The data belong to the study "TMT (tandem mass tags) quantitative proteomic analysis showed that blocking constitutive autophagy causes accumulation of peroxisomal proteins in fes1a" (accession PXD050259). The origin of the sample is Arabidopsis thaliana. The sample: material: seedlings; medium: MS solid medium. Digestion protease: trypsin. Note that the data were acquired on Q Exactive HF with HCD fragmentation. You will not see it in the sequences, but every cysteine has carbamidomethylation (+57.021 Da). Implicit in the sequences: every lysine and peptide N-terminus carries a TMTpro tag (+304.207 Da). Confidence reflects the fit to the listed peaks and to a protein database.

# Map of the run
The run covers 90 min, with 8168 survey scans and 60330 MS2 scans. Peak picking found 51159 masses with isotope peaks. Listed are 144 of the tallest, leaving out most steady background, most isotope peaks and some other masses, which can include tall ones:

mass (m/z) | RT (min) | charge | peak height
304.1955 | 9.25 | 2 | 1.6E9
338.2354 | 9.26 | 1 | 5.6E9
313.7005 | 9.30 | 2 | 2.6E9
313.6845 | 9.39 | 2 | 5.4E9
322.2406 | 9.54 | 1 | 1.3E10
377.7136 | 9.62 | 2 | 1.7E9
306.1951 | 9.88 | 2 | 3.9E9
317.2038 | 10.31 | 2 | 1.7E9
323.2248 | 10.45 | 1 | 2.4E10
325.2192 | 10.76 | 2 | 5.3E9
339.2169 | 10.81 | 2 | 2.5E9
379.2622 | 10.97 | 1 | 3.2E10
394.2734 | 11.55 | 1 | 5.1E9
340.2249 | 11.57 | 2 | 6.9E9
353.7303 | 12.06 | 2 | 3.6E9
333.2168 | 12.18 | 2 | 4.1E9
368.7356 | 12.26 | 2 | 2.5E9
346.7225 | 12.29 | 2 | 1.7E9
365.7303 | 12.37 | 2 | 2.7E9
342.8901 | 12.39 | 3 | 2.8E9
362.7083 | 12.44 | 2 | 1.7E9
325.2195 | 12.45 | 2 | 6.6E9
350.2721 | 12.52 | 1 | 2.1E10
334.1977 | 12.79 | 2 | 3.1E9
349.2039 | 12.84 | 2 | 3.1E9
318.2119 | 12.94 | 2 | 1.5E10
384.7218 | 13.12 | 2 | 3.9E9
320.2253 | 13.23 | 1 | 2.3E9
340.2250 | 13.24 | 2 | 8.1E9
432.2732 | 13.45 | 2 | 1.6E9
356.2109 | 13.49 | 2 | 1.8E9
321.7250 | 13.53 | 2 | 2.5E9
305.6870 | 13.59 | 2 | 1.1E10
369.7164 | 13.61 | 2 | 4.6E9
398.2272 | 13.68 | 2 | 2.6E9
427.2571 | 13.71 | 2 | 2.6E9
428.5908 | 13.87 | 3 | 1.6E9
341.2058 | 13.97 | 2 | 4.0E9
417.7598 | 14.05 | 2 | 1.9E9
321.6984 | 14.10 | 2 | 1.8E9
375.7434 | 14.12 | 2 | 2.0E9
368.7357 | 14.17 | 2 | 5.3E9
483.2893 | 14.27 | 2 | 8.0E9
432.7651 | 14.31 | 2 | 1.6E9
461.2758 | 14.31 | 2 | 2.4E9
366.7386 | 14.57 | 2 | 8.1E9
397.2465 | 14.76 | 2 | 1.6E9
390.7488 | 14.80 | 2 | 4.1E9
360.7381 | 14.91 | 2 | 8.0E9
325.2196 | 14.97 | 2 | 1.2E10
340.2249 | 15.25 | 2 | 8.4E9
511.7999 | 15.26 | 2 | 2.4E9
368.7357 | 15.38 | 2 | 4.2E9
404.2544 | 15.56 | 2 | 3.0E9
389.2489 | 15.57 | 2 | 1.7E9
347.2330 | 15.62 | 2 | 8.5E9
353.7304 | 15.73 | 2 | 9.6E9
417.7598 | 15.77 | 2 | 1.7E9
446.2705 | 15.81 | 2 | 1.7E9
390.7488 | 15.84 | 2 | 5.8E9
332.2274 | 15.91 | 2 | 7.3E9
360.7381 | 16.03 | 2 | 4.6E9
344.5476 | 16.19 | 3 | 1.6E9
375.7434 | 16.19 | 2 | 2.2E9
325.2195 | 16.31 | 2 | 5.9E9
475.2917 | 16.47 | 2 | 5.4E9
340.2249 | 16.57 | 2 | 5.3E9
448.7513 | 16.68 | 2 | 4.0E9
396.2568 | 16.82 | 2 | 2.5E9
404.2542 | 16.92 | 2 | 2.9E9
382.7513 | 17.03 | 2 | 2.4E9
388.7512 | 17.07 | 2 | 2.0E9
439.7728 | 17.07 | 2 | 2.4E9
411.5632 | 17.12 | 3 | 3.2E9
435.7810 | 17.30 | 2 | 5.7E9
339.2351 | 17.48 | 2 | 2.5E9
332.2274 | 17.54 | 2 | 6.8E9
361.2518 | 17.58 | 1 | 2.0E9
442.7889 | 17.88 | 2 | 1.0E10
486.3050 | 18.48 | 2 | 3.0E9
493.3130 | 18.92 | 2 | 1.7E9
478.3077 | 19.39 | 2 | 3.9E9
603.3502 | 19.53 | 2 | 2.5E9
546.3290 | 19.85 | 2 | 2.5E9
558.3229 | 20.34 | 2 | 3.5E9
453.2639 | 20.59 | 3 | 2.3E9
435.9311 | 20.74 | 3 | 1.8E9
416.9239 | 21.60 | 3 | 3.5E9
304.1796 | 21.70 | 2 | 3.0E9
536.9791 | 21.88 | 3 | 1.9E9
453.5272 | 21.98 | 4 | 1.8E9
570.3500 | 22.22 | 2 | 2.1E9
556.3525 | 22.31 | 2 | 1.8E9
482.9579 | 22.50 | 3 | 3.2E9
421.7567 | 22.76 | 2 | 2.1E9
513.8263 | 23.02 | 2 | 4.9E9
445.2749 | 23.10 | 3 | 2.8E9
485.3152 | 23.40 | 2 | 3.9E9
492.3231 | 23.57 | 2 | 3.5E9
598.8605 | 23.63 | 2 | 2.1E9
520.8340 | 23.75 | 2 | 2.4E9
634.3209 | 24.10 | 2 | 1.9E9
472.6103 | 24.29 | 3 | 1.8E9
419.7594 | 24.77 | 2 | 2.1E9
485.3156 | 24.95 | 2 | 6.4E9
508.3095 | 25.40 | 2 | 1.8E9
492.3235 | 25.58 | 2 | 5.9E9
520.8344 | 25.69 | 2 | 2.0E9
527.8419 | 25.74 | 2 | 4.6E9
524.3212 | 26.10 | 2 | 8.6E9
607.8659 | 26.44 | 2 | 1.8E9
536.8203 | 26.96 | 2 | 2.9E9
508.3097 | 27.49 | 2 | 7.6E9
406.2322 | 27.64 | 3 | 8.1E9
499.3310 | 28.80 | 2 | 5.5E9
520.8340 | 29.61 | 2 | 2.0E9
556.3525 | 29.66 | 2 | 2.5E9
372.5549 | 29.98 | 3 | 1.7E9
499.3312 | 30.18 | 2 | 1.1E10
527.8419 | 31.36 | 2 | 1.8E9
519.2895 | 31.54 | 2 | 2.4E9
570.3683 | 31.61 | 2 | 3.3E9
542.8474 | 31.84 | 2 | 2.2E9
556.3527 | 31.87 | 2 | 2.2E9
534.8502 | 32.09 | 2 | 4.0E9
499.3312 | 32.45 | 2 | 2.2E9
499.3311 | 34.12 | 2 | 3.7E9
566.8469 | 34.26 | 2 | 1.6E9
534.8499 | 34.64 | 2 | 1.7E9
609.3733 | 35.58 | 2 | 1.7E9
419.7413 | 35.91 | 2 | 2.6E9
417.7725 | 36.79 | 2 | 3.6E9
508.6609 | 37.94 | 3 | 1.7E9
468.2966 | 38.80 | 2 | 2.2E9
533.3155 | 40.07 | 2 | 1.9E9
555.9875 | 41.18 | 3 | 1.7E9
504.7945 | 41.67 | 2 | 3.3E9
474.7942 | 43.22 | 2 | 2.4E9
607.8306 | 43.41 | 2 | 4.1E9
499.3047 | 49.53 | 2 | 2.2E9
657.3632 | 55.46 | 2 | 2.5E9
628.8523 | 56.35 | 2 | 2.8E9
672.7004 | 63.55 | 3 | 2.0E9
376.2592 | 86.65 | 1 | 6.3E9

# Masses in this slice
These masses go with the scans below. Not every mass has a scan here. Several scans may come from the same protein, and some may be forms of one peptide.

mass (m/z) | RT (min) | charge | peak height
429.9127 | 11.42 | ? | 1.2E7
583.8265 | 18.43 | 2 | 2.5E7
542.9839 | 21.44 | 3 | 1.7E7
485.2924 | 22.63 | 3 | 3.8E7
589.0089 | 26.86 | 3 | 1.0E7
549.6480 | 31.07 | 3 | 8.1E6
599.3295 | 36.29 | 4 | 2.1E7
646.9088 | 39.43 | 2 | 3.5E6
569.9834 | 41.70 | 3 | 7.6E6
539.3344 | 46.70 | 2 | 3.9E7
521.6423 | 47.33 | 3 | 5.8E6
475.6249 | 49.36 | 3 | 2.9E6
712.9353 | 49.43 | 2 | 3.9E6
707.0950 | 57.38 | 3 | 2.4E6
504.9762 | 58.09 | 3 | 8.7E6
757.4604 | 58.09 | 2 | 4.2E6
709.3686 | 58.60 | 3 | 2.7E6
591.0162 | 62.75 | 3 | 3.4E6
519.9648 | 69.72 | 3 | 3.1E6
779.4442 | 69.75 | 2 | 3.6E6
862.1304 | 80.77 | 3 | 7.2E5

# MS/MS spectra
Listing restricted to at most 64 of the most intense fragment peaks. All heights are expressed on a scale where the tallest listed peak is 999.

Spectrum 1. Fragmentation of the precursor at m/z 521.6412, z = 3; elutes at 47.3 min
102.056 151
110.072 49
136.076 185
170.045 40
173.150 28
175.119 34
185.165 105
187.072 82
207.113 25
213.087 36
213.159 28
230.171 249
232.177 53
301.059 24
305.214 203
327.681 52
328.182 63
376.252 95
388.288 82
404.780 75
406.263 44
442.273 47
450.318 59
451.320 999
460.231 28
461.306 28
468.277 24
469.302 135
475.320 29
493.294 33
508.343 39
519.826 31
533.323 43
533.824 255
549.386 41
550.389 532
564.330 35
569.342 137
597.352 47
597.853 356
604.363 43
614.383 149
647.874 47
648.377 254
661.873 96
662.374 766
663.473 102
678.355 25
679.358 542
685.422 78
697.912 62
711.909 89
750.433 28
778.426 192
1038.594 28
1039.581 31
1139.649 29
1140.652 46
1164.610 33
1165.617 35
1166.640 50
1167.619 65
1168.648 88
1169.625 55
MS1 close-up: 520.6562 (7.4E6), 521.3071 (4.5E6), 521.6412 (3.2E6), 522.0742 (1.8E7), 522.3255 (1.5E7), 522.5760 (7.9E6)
Assigned peaks:
ion	m/z
immonium Y	136.08
whole tag	305.21
b1	406.26
y1	451.32
b2	493.29
b3	564.33
y2-NH3	597.35
y2	614.38
b4	679.36
y3	685.42
a5	750.43
b5	778.43
First choice: TSADVVAYK as its M+1 isotope (prob. 99%)
From: FACT complex subunit SPT16 (SPT16, O82491)

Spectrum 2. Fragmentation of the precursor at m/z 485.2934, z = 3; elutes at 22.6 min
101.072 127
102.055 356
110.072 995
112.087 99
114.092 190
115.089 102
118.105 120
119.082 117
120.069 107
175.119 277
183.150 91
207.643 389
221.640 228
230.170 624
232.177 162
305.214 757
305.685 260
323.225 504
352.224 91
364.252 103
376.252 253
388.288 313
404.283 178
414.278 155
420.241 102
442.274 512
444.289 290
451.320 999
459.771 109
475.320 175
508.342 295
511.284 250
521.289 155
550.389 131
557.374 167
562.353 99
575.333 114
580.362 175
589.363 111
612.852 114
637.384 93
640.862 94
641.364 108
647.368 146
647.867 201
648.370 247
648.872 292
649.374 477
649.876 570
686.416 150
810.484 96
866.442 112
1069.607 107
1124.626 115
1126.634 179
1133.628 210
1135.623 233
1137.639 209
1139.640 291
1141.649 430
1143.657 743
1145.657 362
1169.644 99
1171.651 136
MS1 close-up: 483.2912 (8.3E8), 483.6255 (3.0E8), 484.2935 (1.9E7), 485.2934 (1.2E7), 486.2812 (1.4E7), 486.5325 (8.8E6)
Assigned peaks:
ion	m/z
immonium E	102.06
immonium R-NH3	112.09
whole tag	305.21
b3++	352.22
y1	451.32
y2	508.34
b2-NH3	557.37
y3	637.38
b3-NH3	686.42
First choice: RLENEGK (prob. 65%)
From: Ketose-bisphosphate aldolase class-II family protein (At1g18270, F4IAP5), if the peptide is right

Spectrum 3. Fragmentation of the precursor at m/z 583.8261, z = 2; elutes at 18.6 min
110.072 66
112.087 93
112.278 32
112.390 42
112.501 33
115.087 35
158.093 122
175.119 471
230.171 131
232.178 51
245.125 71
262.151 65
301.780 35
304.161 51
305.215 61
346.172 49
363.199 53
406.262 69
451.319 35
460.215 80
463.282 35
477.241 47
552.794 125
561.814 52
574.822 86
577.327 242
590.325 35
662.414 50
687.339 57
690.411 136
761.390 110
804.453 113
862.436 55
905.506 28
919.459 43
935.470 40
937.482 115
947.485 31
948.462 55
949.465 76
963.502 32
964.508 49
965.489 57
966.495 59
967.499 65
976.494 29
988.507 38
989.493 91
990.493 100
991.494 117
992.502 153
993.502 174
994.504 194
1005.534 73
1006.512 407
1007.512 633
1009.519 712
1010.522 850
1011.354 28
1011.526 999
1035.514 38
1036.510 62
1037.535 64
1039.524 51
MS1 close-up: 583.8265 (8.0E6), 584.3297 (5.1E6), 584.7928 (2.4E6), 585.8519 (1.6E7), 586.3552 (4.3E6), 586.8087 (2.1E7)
Assigned peaks:
ion	m/z
immonium R-NH3	112.09
y1-NH3	158.09
y1	175.12
y2-NH3	245.13
y2	262.15
whole tag	305.22
y3-NH3	346.17
y3	363.20
b1	406.26
y4-NH3	460.22
b2	463.28
y4	477.24
precursor-H2O++	574.82
b3	577.33
y5	590.33
a4	662.41
y6-NH3	687.34
b4	690.41
y7	761.39
b5	804.45
b6	905.51
First choice: TGNLNTSR (prob. 99%)
From: Heterogeneous nuclear ribonucleoprotein 1 (RNP1, Q8W034)

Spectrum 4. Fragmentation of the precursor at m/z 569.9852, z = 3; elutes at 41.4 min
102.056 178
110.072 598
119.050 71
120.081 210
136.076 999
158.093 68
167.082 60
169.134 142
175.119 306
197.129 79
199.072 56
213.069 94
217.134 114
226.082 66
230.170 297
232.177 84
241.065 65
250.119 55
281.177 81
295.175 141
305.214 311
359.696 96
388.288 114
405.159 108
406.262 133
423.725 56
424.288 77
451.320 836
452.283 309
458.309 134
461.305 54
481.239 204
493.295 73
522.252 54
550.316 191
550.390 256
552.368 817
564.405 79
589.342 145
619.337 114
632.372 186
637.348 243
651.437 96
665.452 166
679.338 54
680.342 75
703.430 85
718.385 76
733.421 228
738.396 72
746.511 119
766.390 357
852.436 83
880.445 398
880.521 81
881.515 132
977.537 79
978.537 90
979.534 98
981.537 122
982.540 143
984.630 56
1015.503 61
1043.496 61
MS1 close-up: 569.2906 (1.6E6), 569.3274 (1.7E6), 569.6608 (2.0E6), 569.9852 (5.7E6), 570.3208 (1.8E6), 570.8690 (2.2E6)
Assigned peaks:
ion	m/z
immonium E	102.06
immonium Y	136.08
whole tag	305.21
b1	406.26
y1	451.32
b2	493.30
b3	550.32
y2	552.37
b4-H2O	619.34
b4	637.35
y3	665.45
a5	738.40
b5	766.39
a7	1015.50
b7	1043.50
First choice: TSGSENYITK (prob. 99%)
From: FACT complex subunit SPT16 (SPT16, O82491)

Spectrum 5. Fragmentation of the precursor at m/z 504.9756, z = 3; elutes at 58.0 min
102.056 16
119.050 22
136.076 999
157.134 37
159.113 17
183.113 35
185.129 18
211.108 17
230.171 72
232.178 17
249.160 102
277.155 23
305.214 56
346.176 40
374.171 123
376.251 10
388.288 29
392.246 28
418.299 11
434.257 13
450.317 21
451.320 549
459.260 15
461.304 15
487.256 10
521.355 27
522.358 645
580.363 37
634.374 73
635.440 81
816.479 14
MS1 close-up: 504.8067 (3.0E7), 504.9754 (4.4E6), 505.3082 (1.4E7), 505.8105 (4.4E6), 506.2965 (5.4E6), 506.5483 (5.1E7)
Assigned peaks:
ion	m/z
immonium E	102.06
whole tag	305.21
b1	392.25
y1	451.32
y2	580.36
b3	634.37
b5-H2O	816.48
First choice: SIEISVEK (prob. 65%)
From: Ketose-bisphosphate aldolase class-II family protein (At1g18270, F4IAP5), if the peptide is right

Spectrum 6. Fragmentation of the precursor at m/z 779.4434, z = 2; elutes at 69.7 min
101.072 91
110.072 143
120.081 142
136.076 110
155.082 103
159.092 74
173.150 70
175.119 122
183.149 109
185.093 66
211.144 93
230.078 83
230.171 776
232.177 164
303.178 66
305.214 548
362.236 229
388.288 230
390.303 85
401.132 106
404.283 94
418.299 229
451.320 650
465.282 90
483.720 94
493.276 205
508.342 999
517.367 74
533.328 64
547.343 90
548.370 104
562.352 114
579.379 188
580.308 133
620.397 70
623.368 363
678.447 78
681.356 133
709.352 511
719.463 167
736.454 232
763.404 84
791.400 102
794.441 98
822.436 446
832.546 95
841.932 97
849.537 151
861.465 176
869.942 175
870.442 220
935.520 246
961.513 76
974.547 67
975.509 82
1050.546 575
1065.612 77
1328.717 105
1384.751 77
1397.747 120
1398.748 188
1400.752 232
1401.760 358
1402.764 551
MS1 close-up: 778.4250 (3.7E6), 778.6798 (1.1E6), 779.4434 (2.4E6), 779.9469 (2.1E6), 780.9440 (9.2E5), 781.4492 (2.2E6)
Assigned peaks:
ion	m/z
whole tag	305.21
b1	362.24
y1	451.32
a2	465.28
b2	493.28
y2	508.34
b3	580.31
y3	623.37
a4	681.36
b4	709.35
y4	736.45
a5	794.44
b5	822.44
y5	849.54
b6	935.52
b7	1050.55
y7	1065.61
First choice: GMSELLDGK (prob. 99%)
From: Ketose-bisphosphate aldolase class-II family protein (At1g18270, F4IAP5)

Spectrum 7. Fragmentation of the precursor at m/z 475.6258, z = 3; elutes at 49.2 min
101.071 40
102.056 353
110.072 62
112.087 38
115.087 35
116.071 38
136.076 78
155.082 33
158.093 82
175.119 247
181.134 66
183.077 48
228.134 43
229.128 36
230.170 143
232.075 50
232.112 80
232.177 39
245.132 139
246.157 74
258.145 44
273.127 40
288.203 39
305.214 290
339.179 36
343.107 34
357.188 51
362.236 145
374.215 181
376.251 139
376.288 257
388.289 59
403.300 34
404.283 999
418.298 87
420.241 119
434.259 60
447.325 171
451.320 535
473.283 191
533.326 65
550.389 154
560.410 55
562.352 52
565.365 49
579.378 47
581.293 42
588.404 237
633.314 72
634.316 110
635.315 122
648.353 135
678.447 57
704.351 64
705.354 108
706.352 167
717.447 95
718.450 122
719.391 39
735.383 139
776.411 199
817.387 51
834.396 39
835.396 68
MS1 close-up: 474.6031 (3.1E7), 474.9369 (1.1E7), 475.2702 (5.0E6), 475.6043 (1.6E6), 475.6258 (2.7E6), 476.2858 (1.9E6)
Assigned peaks:
ion	m/z
whole tag	305.21
b1	418.30
y1	451.32
b2	533.33
y2	550.39
b3	648.35
b4	719.39
b5	776.41
First choice: IDDAGVVK (prob. 99%)
From: Ketose-bisphosphate aldolase class-II family protein (At1g18270, F4IAP5)
Probable co-eluting peptide: VALEACVQAR, charge 3, m/z 474.27; its peaks: y1 175.12, y2 246.16, y3 374.22, y4 473.28, b3 588.40, y5 633.31, y6 704.35, b4 717.45

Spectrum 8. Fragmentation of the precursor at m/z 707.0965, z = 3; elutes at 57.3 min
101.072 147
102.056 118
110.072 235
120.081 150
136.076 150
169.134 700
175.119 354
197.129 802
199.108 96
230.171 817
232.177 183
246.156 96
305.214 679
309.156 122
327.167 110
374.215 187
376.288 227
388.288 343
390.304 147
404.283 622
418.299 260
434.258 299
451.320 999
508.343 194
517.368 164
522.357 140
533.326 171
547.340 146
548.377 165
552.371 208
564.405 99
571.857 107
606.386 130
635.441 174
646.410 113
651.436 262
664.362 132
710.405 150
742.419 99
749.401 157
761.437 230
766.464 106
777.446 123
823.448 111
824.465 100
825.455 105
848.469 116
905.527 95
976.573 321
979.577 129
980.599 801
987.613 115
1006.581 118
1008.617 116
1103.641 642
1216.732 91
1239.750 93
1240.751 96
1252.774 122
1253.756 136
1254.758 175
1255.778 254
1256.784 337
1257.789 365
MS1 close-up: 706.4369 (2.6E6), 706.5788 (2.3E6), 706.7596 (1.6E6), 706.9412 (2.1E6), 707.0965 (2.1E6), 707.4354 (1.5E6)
Assigned peaks:
ion	m/z
immonium E	102.06
immonium Y	136.08
whole tag	305.21
b1	434.26
y1	451.32
y2	522.36
b2	547.34
b4++	571.86
y3	635.44
b3	710.41
b7++	742.42
y6	976.57
b5	1239.75
b5 13C	1240.75
First choice: ELYKPEDLAK as its M+1 isotope (prob. 99%)
From: Ketose-bisphosphate aldolase class-II family protein (At1g18270, F4IAP5)

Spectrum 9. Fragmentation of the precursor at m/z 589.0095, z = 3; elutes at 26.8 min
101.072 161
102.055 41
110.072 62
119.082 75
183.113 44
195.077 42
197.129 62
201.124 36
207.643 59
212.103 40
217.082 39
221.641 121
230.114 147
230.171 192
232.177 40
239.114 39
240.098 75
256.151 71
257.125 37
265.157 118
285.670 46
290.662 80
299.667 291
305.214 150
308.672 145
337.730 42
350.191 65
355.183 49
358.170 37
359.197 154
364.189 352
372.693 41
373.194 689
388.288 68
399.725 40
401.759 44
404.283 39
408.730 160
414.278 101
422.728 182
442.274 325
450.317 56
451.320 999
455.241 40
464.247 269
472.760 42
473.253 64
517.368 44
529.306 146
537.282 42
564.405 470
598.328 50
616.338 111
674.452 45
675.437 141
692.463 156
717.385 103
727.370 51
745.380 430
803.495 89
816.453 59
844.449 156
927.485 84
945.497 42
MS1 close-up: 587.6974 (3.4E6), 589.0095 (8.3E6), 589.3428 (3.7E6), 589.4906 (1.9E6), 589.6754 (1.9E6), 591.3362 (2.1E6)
Assigned peaks:
ion	m/z
immonium Q	101.07
immonium E	102.06
immonium H	110.07
internal VT-H2O	183.11
internal VT	201.12
internal TQ-H2O	212.10
internal SE	217.08
b1++	221.64
internal TQ	230.11
b2-H2O++	256.15
internal QQ	257.13
b2++	265.16
b3-H2O++	299.67
whole tag	305.21
b3++	308.67
internal TQQ	358.17
b4-H2O++	364.19
b4++	373.19
a1	414.28
b5++	422.73
b1	442.27
y1	451.32
b6-H2O++	464.25
b6++	473.25
b2	529.31
b7++	537.28
y2	564.41
b3-H2O	598.33
b3	616.34
y3-H2O	674.45
y3-NH3	675.44
y3	692.46
a4	717.39
b4-H2O	727.37
b4	745.38
y4-NH3	803.50
a5	816.45
b5	844.45
b6-H2O	927.49
b6	945.50
First choice: HSSEVTQQIK (prob. 99%)
From: FACT complex subunit SPT16 (SPT16, O82491)

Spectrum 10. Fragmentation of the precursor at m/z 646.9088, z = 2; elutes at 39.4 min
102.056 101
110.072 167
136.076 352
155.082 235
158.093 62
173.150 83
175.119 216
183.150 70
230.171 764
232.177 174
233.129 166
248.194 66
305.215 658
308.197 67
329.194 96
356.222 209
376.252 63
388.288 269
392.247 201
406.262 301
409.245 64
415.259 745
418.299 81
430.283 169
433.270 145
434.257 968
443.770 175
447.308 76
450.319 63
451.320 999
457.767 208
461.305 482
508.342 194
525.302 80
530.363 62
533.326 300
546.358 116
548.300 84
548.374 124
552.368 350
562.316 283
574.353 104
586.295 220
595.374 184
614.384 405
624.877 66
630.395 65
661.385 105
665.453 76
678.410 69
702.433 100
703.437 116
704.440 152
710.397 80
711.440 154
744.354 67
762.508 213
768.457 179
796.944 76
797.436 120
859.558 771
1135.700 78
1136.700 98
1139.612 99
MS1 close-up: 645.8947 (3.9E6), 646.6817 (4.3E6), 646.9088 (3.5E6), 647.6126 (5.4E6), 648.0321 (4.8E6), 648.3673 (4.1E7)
Assigned peaks: none
First choice: no peptide assigned

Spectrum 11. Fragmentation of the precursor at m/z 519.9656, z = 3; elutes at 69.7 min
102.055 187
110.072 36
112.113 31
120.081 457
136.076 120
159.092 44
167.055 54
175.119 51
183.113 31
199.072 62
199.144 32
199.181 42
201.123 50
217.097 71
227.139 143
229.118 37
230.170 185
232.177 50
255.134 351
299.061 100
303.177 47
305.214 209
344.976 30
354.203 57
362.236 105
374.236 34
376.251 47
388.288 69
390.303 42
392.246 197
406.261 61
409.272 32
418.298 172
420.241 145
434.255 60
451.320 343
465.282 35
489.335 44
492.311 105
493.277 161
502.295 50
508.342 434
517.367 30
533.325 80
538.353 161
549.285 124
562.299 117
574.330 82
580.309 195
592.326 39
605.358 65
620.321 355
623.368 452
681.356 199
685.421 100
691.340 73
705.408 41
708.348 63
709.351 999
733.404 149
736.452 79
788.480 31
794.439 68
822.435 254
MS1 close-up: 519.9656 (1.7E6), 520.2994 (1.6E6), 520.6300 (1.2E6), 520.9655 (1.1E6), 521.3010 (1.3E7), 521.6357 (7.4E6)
The same neutral mass as scan 6, in a different charge state and at about the same time. The peaks in common include that scan's b2, b3, b4, b5, y1, y2, y3 and y4.
Assigned peaks:
ion	m/z
immonium E	102.06
internal LD-CO	201.12
internal LD	229.12
whole tag	305.21
b1	362.24
y1	451.32
a2	465.28
b2	493.28
y2	508.34
b3-H2O	562.30
b3	580.31
y3-H2O	605.36
y3	623.37
a4	681.36
b4-H2O	691.34
b4	709.35
y4	736.45
a5	794.44
b5	822.44
First choice: GMSELLDGK (prob. 99%)
From: Ketose-bisphosphate aldolase class-II family protein (At1g18270, F4IAP5)

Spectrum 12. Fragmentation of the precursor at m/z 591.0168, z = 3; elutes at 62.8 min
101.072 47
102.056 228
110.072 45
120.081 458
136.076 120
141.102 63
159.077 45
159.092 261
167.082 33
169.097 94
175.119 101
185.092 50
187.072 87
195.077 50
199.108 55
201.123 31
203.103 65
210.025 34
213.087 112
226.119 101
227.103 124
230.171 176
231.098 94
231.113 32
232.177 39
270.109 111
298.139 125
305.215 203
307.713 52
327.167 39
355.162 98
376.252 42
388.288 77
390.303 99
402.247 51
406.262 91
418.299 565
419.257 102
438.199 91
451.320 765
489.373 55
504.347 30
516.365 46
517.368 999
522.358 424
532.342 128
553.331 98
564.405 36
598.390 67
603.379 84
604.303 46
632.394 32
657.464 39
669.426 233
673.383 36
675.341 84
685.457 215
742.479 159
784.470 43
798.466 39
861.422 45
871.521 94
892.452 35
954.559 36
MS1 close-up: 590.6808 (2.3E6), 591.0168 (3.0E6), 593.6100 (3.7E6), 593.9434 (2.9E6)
Assigned peaks:
ion	m/z
immonium E	102.06
immonium F	120.08
internal PA-CO	141.10
internal GE-CO	159.08
internal PA	169.10
internal GE	187.07
internal ET-CO	203.10
internal ET-H2O	213.09
internal PAG	226.12
internal ET	231.10
whole tag	305.22
internal PAGE	355.16
a1	390.30
b1	418.30
y1	451.32
a2	489.37
y2-H2O	504.35
b2	517.37
y2	522.36
a4	657.46
y3	669.43
b4	685.46
b5	742.48
y4	798.47
b6	871.52
b7-H2O	954.56
First choice: LVPAGETEFAK as its M+1 isotope (prob. 99%)
From: Ketose-bisphosphate aldolase class-II family protein (At1g18270, F4IAP5)

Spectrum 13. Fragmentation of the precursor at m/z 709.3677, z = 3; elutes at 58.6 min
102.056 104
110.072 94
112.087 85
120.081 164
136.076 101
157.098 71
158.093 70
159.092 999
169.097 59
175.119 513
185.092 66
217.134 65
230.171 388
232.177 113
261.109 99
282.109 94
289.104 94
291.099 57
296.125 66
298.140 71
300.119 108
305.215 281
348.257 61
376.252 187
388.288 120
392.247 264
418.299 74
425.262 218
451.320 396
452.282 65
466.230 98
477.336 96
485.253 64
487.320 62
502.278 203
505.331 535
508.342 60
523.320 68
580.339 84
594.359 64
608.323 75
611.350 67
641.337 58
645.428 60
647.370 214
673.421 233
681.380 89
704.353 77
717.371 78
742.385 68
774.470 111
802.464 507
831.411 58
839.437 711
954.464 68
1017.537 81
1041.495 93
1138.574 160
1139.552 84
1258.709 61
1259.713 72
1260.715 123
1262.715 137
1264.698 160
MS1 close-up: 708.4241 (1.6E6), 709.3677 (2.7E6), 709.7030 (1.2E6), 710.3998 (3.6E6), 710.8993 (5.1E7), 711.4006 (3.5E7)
Assigned peaks:
ion	m/z
immonium E	102.06
immonium H	110.07
immonium R-NH3	112.09
internal PS-CO	157.10
y1-NH3	158.09
immonium W	159.09
internal PA	169.10
y1	175.12
internal PS	185.09
internal PSD-H2O	282.11
internal PAE	298.14
internal PSD	300.12
whole tag	305.22
b1	392.25
y3	425.26
a2	477.34
b2-H2O	487.32
b2	505.33
y5	641.34
a4	645.43
b4	673.42
y6	742.39
a5	774.47
b5	802.46
y7	839.44
y8	954.46
y9	1041.50
First choice: SLPAEWPSDPTTDIHR (prob. 99%)
From: Ketose-bisphosphate aldolase class-II family protein (At1g18270, F4IAP5)

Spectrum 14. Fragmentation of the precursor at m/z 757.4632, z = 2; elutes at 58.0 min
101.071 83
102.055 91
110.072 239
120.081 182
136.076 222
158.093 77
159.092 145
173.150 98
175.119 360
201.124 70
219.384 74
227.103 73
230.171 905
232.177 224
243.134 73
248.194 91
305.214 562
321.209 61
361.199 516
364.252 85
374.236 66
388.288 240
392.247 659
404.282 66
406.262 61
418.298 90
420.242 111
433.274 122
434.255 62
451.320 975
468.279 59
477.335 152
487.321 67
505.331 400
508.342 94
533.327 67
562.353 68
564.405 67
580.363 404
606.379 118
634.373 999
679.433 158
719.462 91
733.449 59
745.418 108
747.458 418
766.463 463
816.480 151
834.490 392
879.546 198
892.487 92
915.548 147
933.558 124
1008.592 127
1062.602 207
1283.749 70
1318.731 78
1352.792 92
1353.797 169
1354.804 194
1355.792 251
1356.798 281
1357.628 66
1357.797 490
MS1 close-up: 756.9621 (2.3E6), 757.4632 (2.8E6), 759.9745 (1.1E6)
Assigned peaks:
ion	m/z
immonium E	102.06
internal IS	201.12
internal IE	243.13
whole tag	305.21
a1	364.25
b1	392.25
y1	451.32
a2	477.34
b2-H2O	487.32
b2	505.33
y2-H2O	562.35
y2	580.36
a3	606.38
b3	634.37
y3	679.43
a4	719.46
b4	747.46
y4	766.46
b5-H2O	816.48
b5	834.49
y5	879.55
b6-H2O	915.55
b6	933.56
y6	1008.59
b7	1062.60
First choice: SIEISVEK as its M+1 isotope (prob. 99%)
From: Ketose-bisphosphate aldolase class-II family protein (At1g18270, F4IAP5)

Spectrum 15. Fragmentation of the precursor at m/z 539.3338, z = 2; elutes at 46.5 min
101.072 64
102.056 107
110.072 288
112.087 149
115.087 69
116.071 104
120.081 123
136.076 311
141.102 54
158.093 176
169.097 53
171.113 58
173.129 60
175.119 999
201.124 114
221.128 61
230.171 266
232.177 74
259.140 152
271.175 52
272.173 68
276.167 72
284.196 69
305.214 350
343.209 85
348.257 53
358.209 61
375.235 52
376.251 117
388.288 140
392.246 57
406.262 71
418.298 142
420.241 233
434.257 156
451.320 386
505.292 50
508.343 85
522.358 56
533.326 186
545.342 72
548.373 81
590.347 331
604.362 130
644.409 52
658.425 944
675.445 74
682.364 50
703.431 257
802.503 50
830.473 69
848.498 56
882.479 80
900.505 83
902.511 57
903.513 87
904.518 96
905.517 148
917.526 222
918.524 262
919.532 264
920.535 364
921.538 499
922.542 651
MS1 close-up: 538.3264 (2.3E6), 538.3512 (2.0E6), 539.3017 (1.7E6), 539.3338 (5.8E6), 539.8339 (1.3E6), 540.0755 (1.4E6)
Assigned peaks:
ion	m/z
immonium R-NH3	112.09
y1-NH3	158.09
y1	175.12
y2-NH3	259.14
y2	276.17
internal LGI	284.20
whole tag	305.21
y3-NH3	358.21
y3	375.24
a1	392.25
b1	420.24
b2	533.33
y5	545.34
b3	590.35
y6	658.43
b4	703.43
b5	802.50
First choice: DLGIVTR (prob. 99%)
From: Ketose-bisphosphate aldolase class-II family protein (At1g18270, F4IAP5)

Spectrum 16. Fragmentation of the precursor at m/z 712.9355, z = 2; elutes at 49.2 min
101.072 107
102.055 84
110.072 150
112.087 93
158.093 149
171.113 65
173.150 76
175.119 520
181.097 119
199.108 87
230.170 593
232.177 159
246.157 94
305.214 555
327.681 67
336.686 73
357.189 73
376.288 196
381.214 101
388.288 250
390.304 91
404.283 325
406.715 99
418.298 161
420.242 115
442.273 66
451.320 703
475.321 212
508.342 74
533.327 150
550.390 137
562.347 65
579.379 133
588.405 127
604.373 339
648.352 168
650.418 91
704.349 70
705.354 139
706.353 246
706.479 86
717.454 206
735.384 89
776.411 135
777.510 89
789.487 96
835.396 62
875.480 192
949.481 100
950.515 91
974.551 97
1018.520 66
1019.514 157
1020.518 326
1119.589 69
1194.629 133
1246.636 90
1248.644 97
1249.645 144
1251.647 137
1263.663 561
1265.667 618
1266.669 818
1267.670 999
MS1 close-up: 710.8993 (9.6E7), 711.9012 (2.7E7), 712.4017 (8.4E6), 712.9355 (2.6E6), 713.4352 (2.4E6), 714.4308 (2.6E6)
Same neutral mass as scan 7, in a different charge state and at about the same time. Shared peaks include that scan's b1, b2, b3, b5, y1 and y2.
Assigned peaks:
ion	m/z
whole tag	305.21
a1	390.30
b1	418.30
y1	451.32
b2	533.33
y2	550.39
b3	648.35
y4	706.48
b5	776.41
y5	777.51
b6	875.48
b7	974.55
First choice: IDDAGVVK (prob. 99%)
From: Ketose-bisphosphate aldolase class-II family protein (At1g18270, F4IAP5)

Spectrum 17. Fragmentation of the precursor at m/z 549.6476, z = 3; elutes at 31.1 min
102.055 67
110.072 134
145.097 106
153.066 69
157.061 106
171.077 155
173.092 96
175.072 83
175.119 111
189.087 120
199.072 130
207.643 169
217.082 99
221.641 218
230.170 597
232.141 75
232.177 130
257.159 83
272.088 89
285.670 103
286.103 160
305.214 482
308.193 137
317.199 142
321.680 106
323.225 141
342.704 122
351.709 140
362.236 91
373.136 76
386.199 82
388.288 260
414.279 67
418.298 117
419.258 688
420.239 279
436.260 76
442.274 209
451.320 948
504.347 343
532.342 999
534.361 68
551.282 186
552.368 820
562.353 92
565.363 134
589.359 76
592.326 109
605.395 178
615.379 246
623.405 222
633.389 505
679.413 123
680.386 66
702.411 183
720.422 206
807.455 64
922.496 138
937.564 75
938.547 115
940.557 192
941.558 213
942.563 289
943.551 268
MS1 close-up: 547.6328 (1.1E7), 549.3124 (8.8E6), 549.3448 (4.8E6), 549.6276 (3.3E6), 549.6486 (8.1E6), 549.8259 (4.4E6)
Assigned peaks:
ion	m/z
internal TA-CO	145.10
internal SS-H2O	157.06
internal TS-H2O	171.08
internal TA	173.09
internal SS	175.07
internal TS	189.09
internal DT-H2O	199.07
internal DT	217.08
whole tag	305.21
b1	362.24
b2	419.26
y1	451.32
a3	504.35
b3	532.34
y2-H2O	534.36
y2	552.37
y3-H2O	605.40
b4-H2O	615.38
y3	623.41
b4	633.39
b5-H2O	702.41
b5	720.42
b6	807.46
First choice: GGITSSDTATK as its M+1 isotope (prob. 99%)
From: Ketose-bisphosphate aldolase class-II family protein (At1g18270, F4IAP5)

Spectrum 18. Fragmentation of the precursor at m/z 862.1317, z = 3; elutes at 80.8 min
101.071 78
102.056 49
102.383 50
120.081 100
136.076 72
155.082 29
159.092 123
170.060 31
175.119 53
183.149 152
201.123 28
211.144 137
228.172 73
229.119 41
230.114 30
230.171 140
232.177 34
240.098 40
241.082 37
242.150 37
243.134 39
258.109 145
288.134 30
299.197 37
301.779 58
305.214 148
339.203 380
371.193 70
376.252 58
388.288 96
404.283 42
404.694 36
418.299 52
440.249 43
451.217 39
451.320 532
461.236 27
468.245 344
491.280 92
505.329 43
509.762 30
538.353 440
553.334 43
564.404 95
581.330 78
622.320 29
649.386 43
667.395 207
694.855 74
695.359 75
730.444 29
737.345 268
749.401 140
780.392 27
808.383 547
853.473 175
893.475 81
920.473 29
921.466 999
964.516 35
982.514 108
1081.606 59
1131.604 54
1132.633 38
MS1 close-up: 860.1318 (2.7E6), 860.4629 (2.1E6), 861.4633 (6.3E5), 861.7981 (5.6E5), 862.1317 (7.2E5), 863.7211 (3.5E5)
Assigned peaks:
ion	m/z
immonium Q	101.07
immonium E	102.06
immonium W	159.09
internal LP-CO	183.15
internal VE-CO	201.12
internal LP	211.14
internal VE	229.12
internal QE-CO	230.11
internal QE-H2O	240.10
internal LQ	242.15
internal EL	243.13
internal QE	258.11
whole tag	305.21
internal PLQ	339.20
internal LQE	371.19
b1	376.25
y1	451.32
internal PLQE	468.25
b2	491.28
y2	538.35
internal PLQEL	581.33
b3	622.32
y3-H2O	649.39
y3	667.40
b4	737.35
a5	780.39
b5	808.38
y4	853.47
a6	893.48
b6	921.47
y5	982.51
b8	1131.60
First choice: ADMDALPLQELVEWESK as its M+2 isotope (prob. 99%)
From: IAA-amino acid hydrolase ILR1 (ILR1, P54968)

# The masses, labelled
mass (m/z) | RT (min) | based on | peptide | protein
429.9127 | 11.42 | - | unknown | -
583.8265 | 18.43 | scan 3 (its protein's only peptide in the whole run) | TGNLNTSR | RNP1 (rests on one peptide)
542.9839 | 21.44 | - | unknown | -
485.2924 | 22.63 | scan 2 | RLENEGK (uncertain) | Ketose-bisphosphate aldolase class-II family protein (F4IAP5), if the peptide is right
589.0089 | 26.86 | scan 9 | HSSEVTQQIK | SPT16
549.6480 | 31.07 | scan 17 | GGITSSDTATK as its M+1 isotope | Ketose-bisphosphate aldolase class-II family protein (F4IAP5)
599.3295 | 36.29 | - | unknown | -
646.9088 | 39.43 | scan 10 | unknown | -
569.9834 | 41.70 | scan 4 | TSGSENYITK | SPT16
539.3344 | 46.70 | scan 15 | DLGIVTR | Ketose-bisphosphate aldolase class-II family protein (F4IAP5)
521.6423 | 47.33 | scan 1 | TSADVVAYK as its M+1 isotope | SPT16
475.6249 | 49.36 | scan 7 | IDDAGVVK | Ketose-bisphosphate aldolase class-II family protein (F4IAP5)
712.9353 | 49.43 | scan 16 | IDDAGVVK | Ketose-bisphosphate aldolase class-II family protein (F4IAP5)
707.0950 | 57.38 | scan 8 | ELYKPEDLAK as its M+1 isotope | Ketose-bisphosphate aldolase class-II family protein (F4IAP5)
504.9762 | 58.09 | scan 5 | SIEISVEK (uncertain) | Ketose-bisphosphate aldolase class-II family protein (F4IAP5), if the peptide is right
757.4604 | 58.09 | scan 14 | SIEISVEK as its M+1 isotope | Ketose-bisphosphate aldolase class-II family protein (F4IAP5)
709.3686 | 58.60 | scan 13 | SLPAEWPSDPTTDIHR | Ketose-bisphosphate aldolase class-II family protein (F4IAP5)
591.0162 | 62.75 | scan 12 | LVPAGETEFAK as its M+1 isotope | Ketose-bisphosphate aldolase class-II family protein (F4IAP5)
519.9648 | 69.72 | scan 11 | GMSELLDGK | Ketose-bisphosphate aldolase class-II family protein (F4IAP5)
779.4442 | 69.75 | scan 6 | GMSELLDGK | Ketose-bisphosphate aldolase class-II family protein (F4IAP5)
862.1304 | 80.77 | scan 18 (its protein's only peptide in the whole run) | ADMDALPLQELVEWESK as its M+2 isotope | ILR1 (rests on one peptide)

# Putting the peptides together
- Scans 1, 4 and 9: 3 peptides of FACT complex subunit SPT16 (SPT16, O82491). These scans cover residues 475-484, 535-543 and 634-643 of its 1074 residues.
- Scans 6, 7, 8, 11, 12, 13, 14, 15, 16 and 17: 8 peptides of Ketose-bisphosphate aldolase class-II family protein (At1g18270, F4IAP5). These scans cover residues 127-135, 303-312, 563-569, 599-606, 631-646, 787-797, 964-971 and 1047-1057 of its 1393 residues. Scans 2 and 5 may belong here too.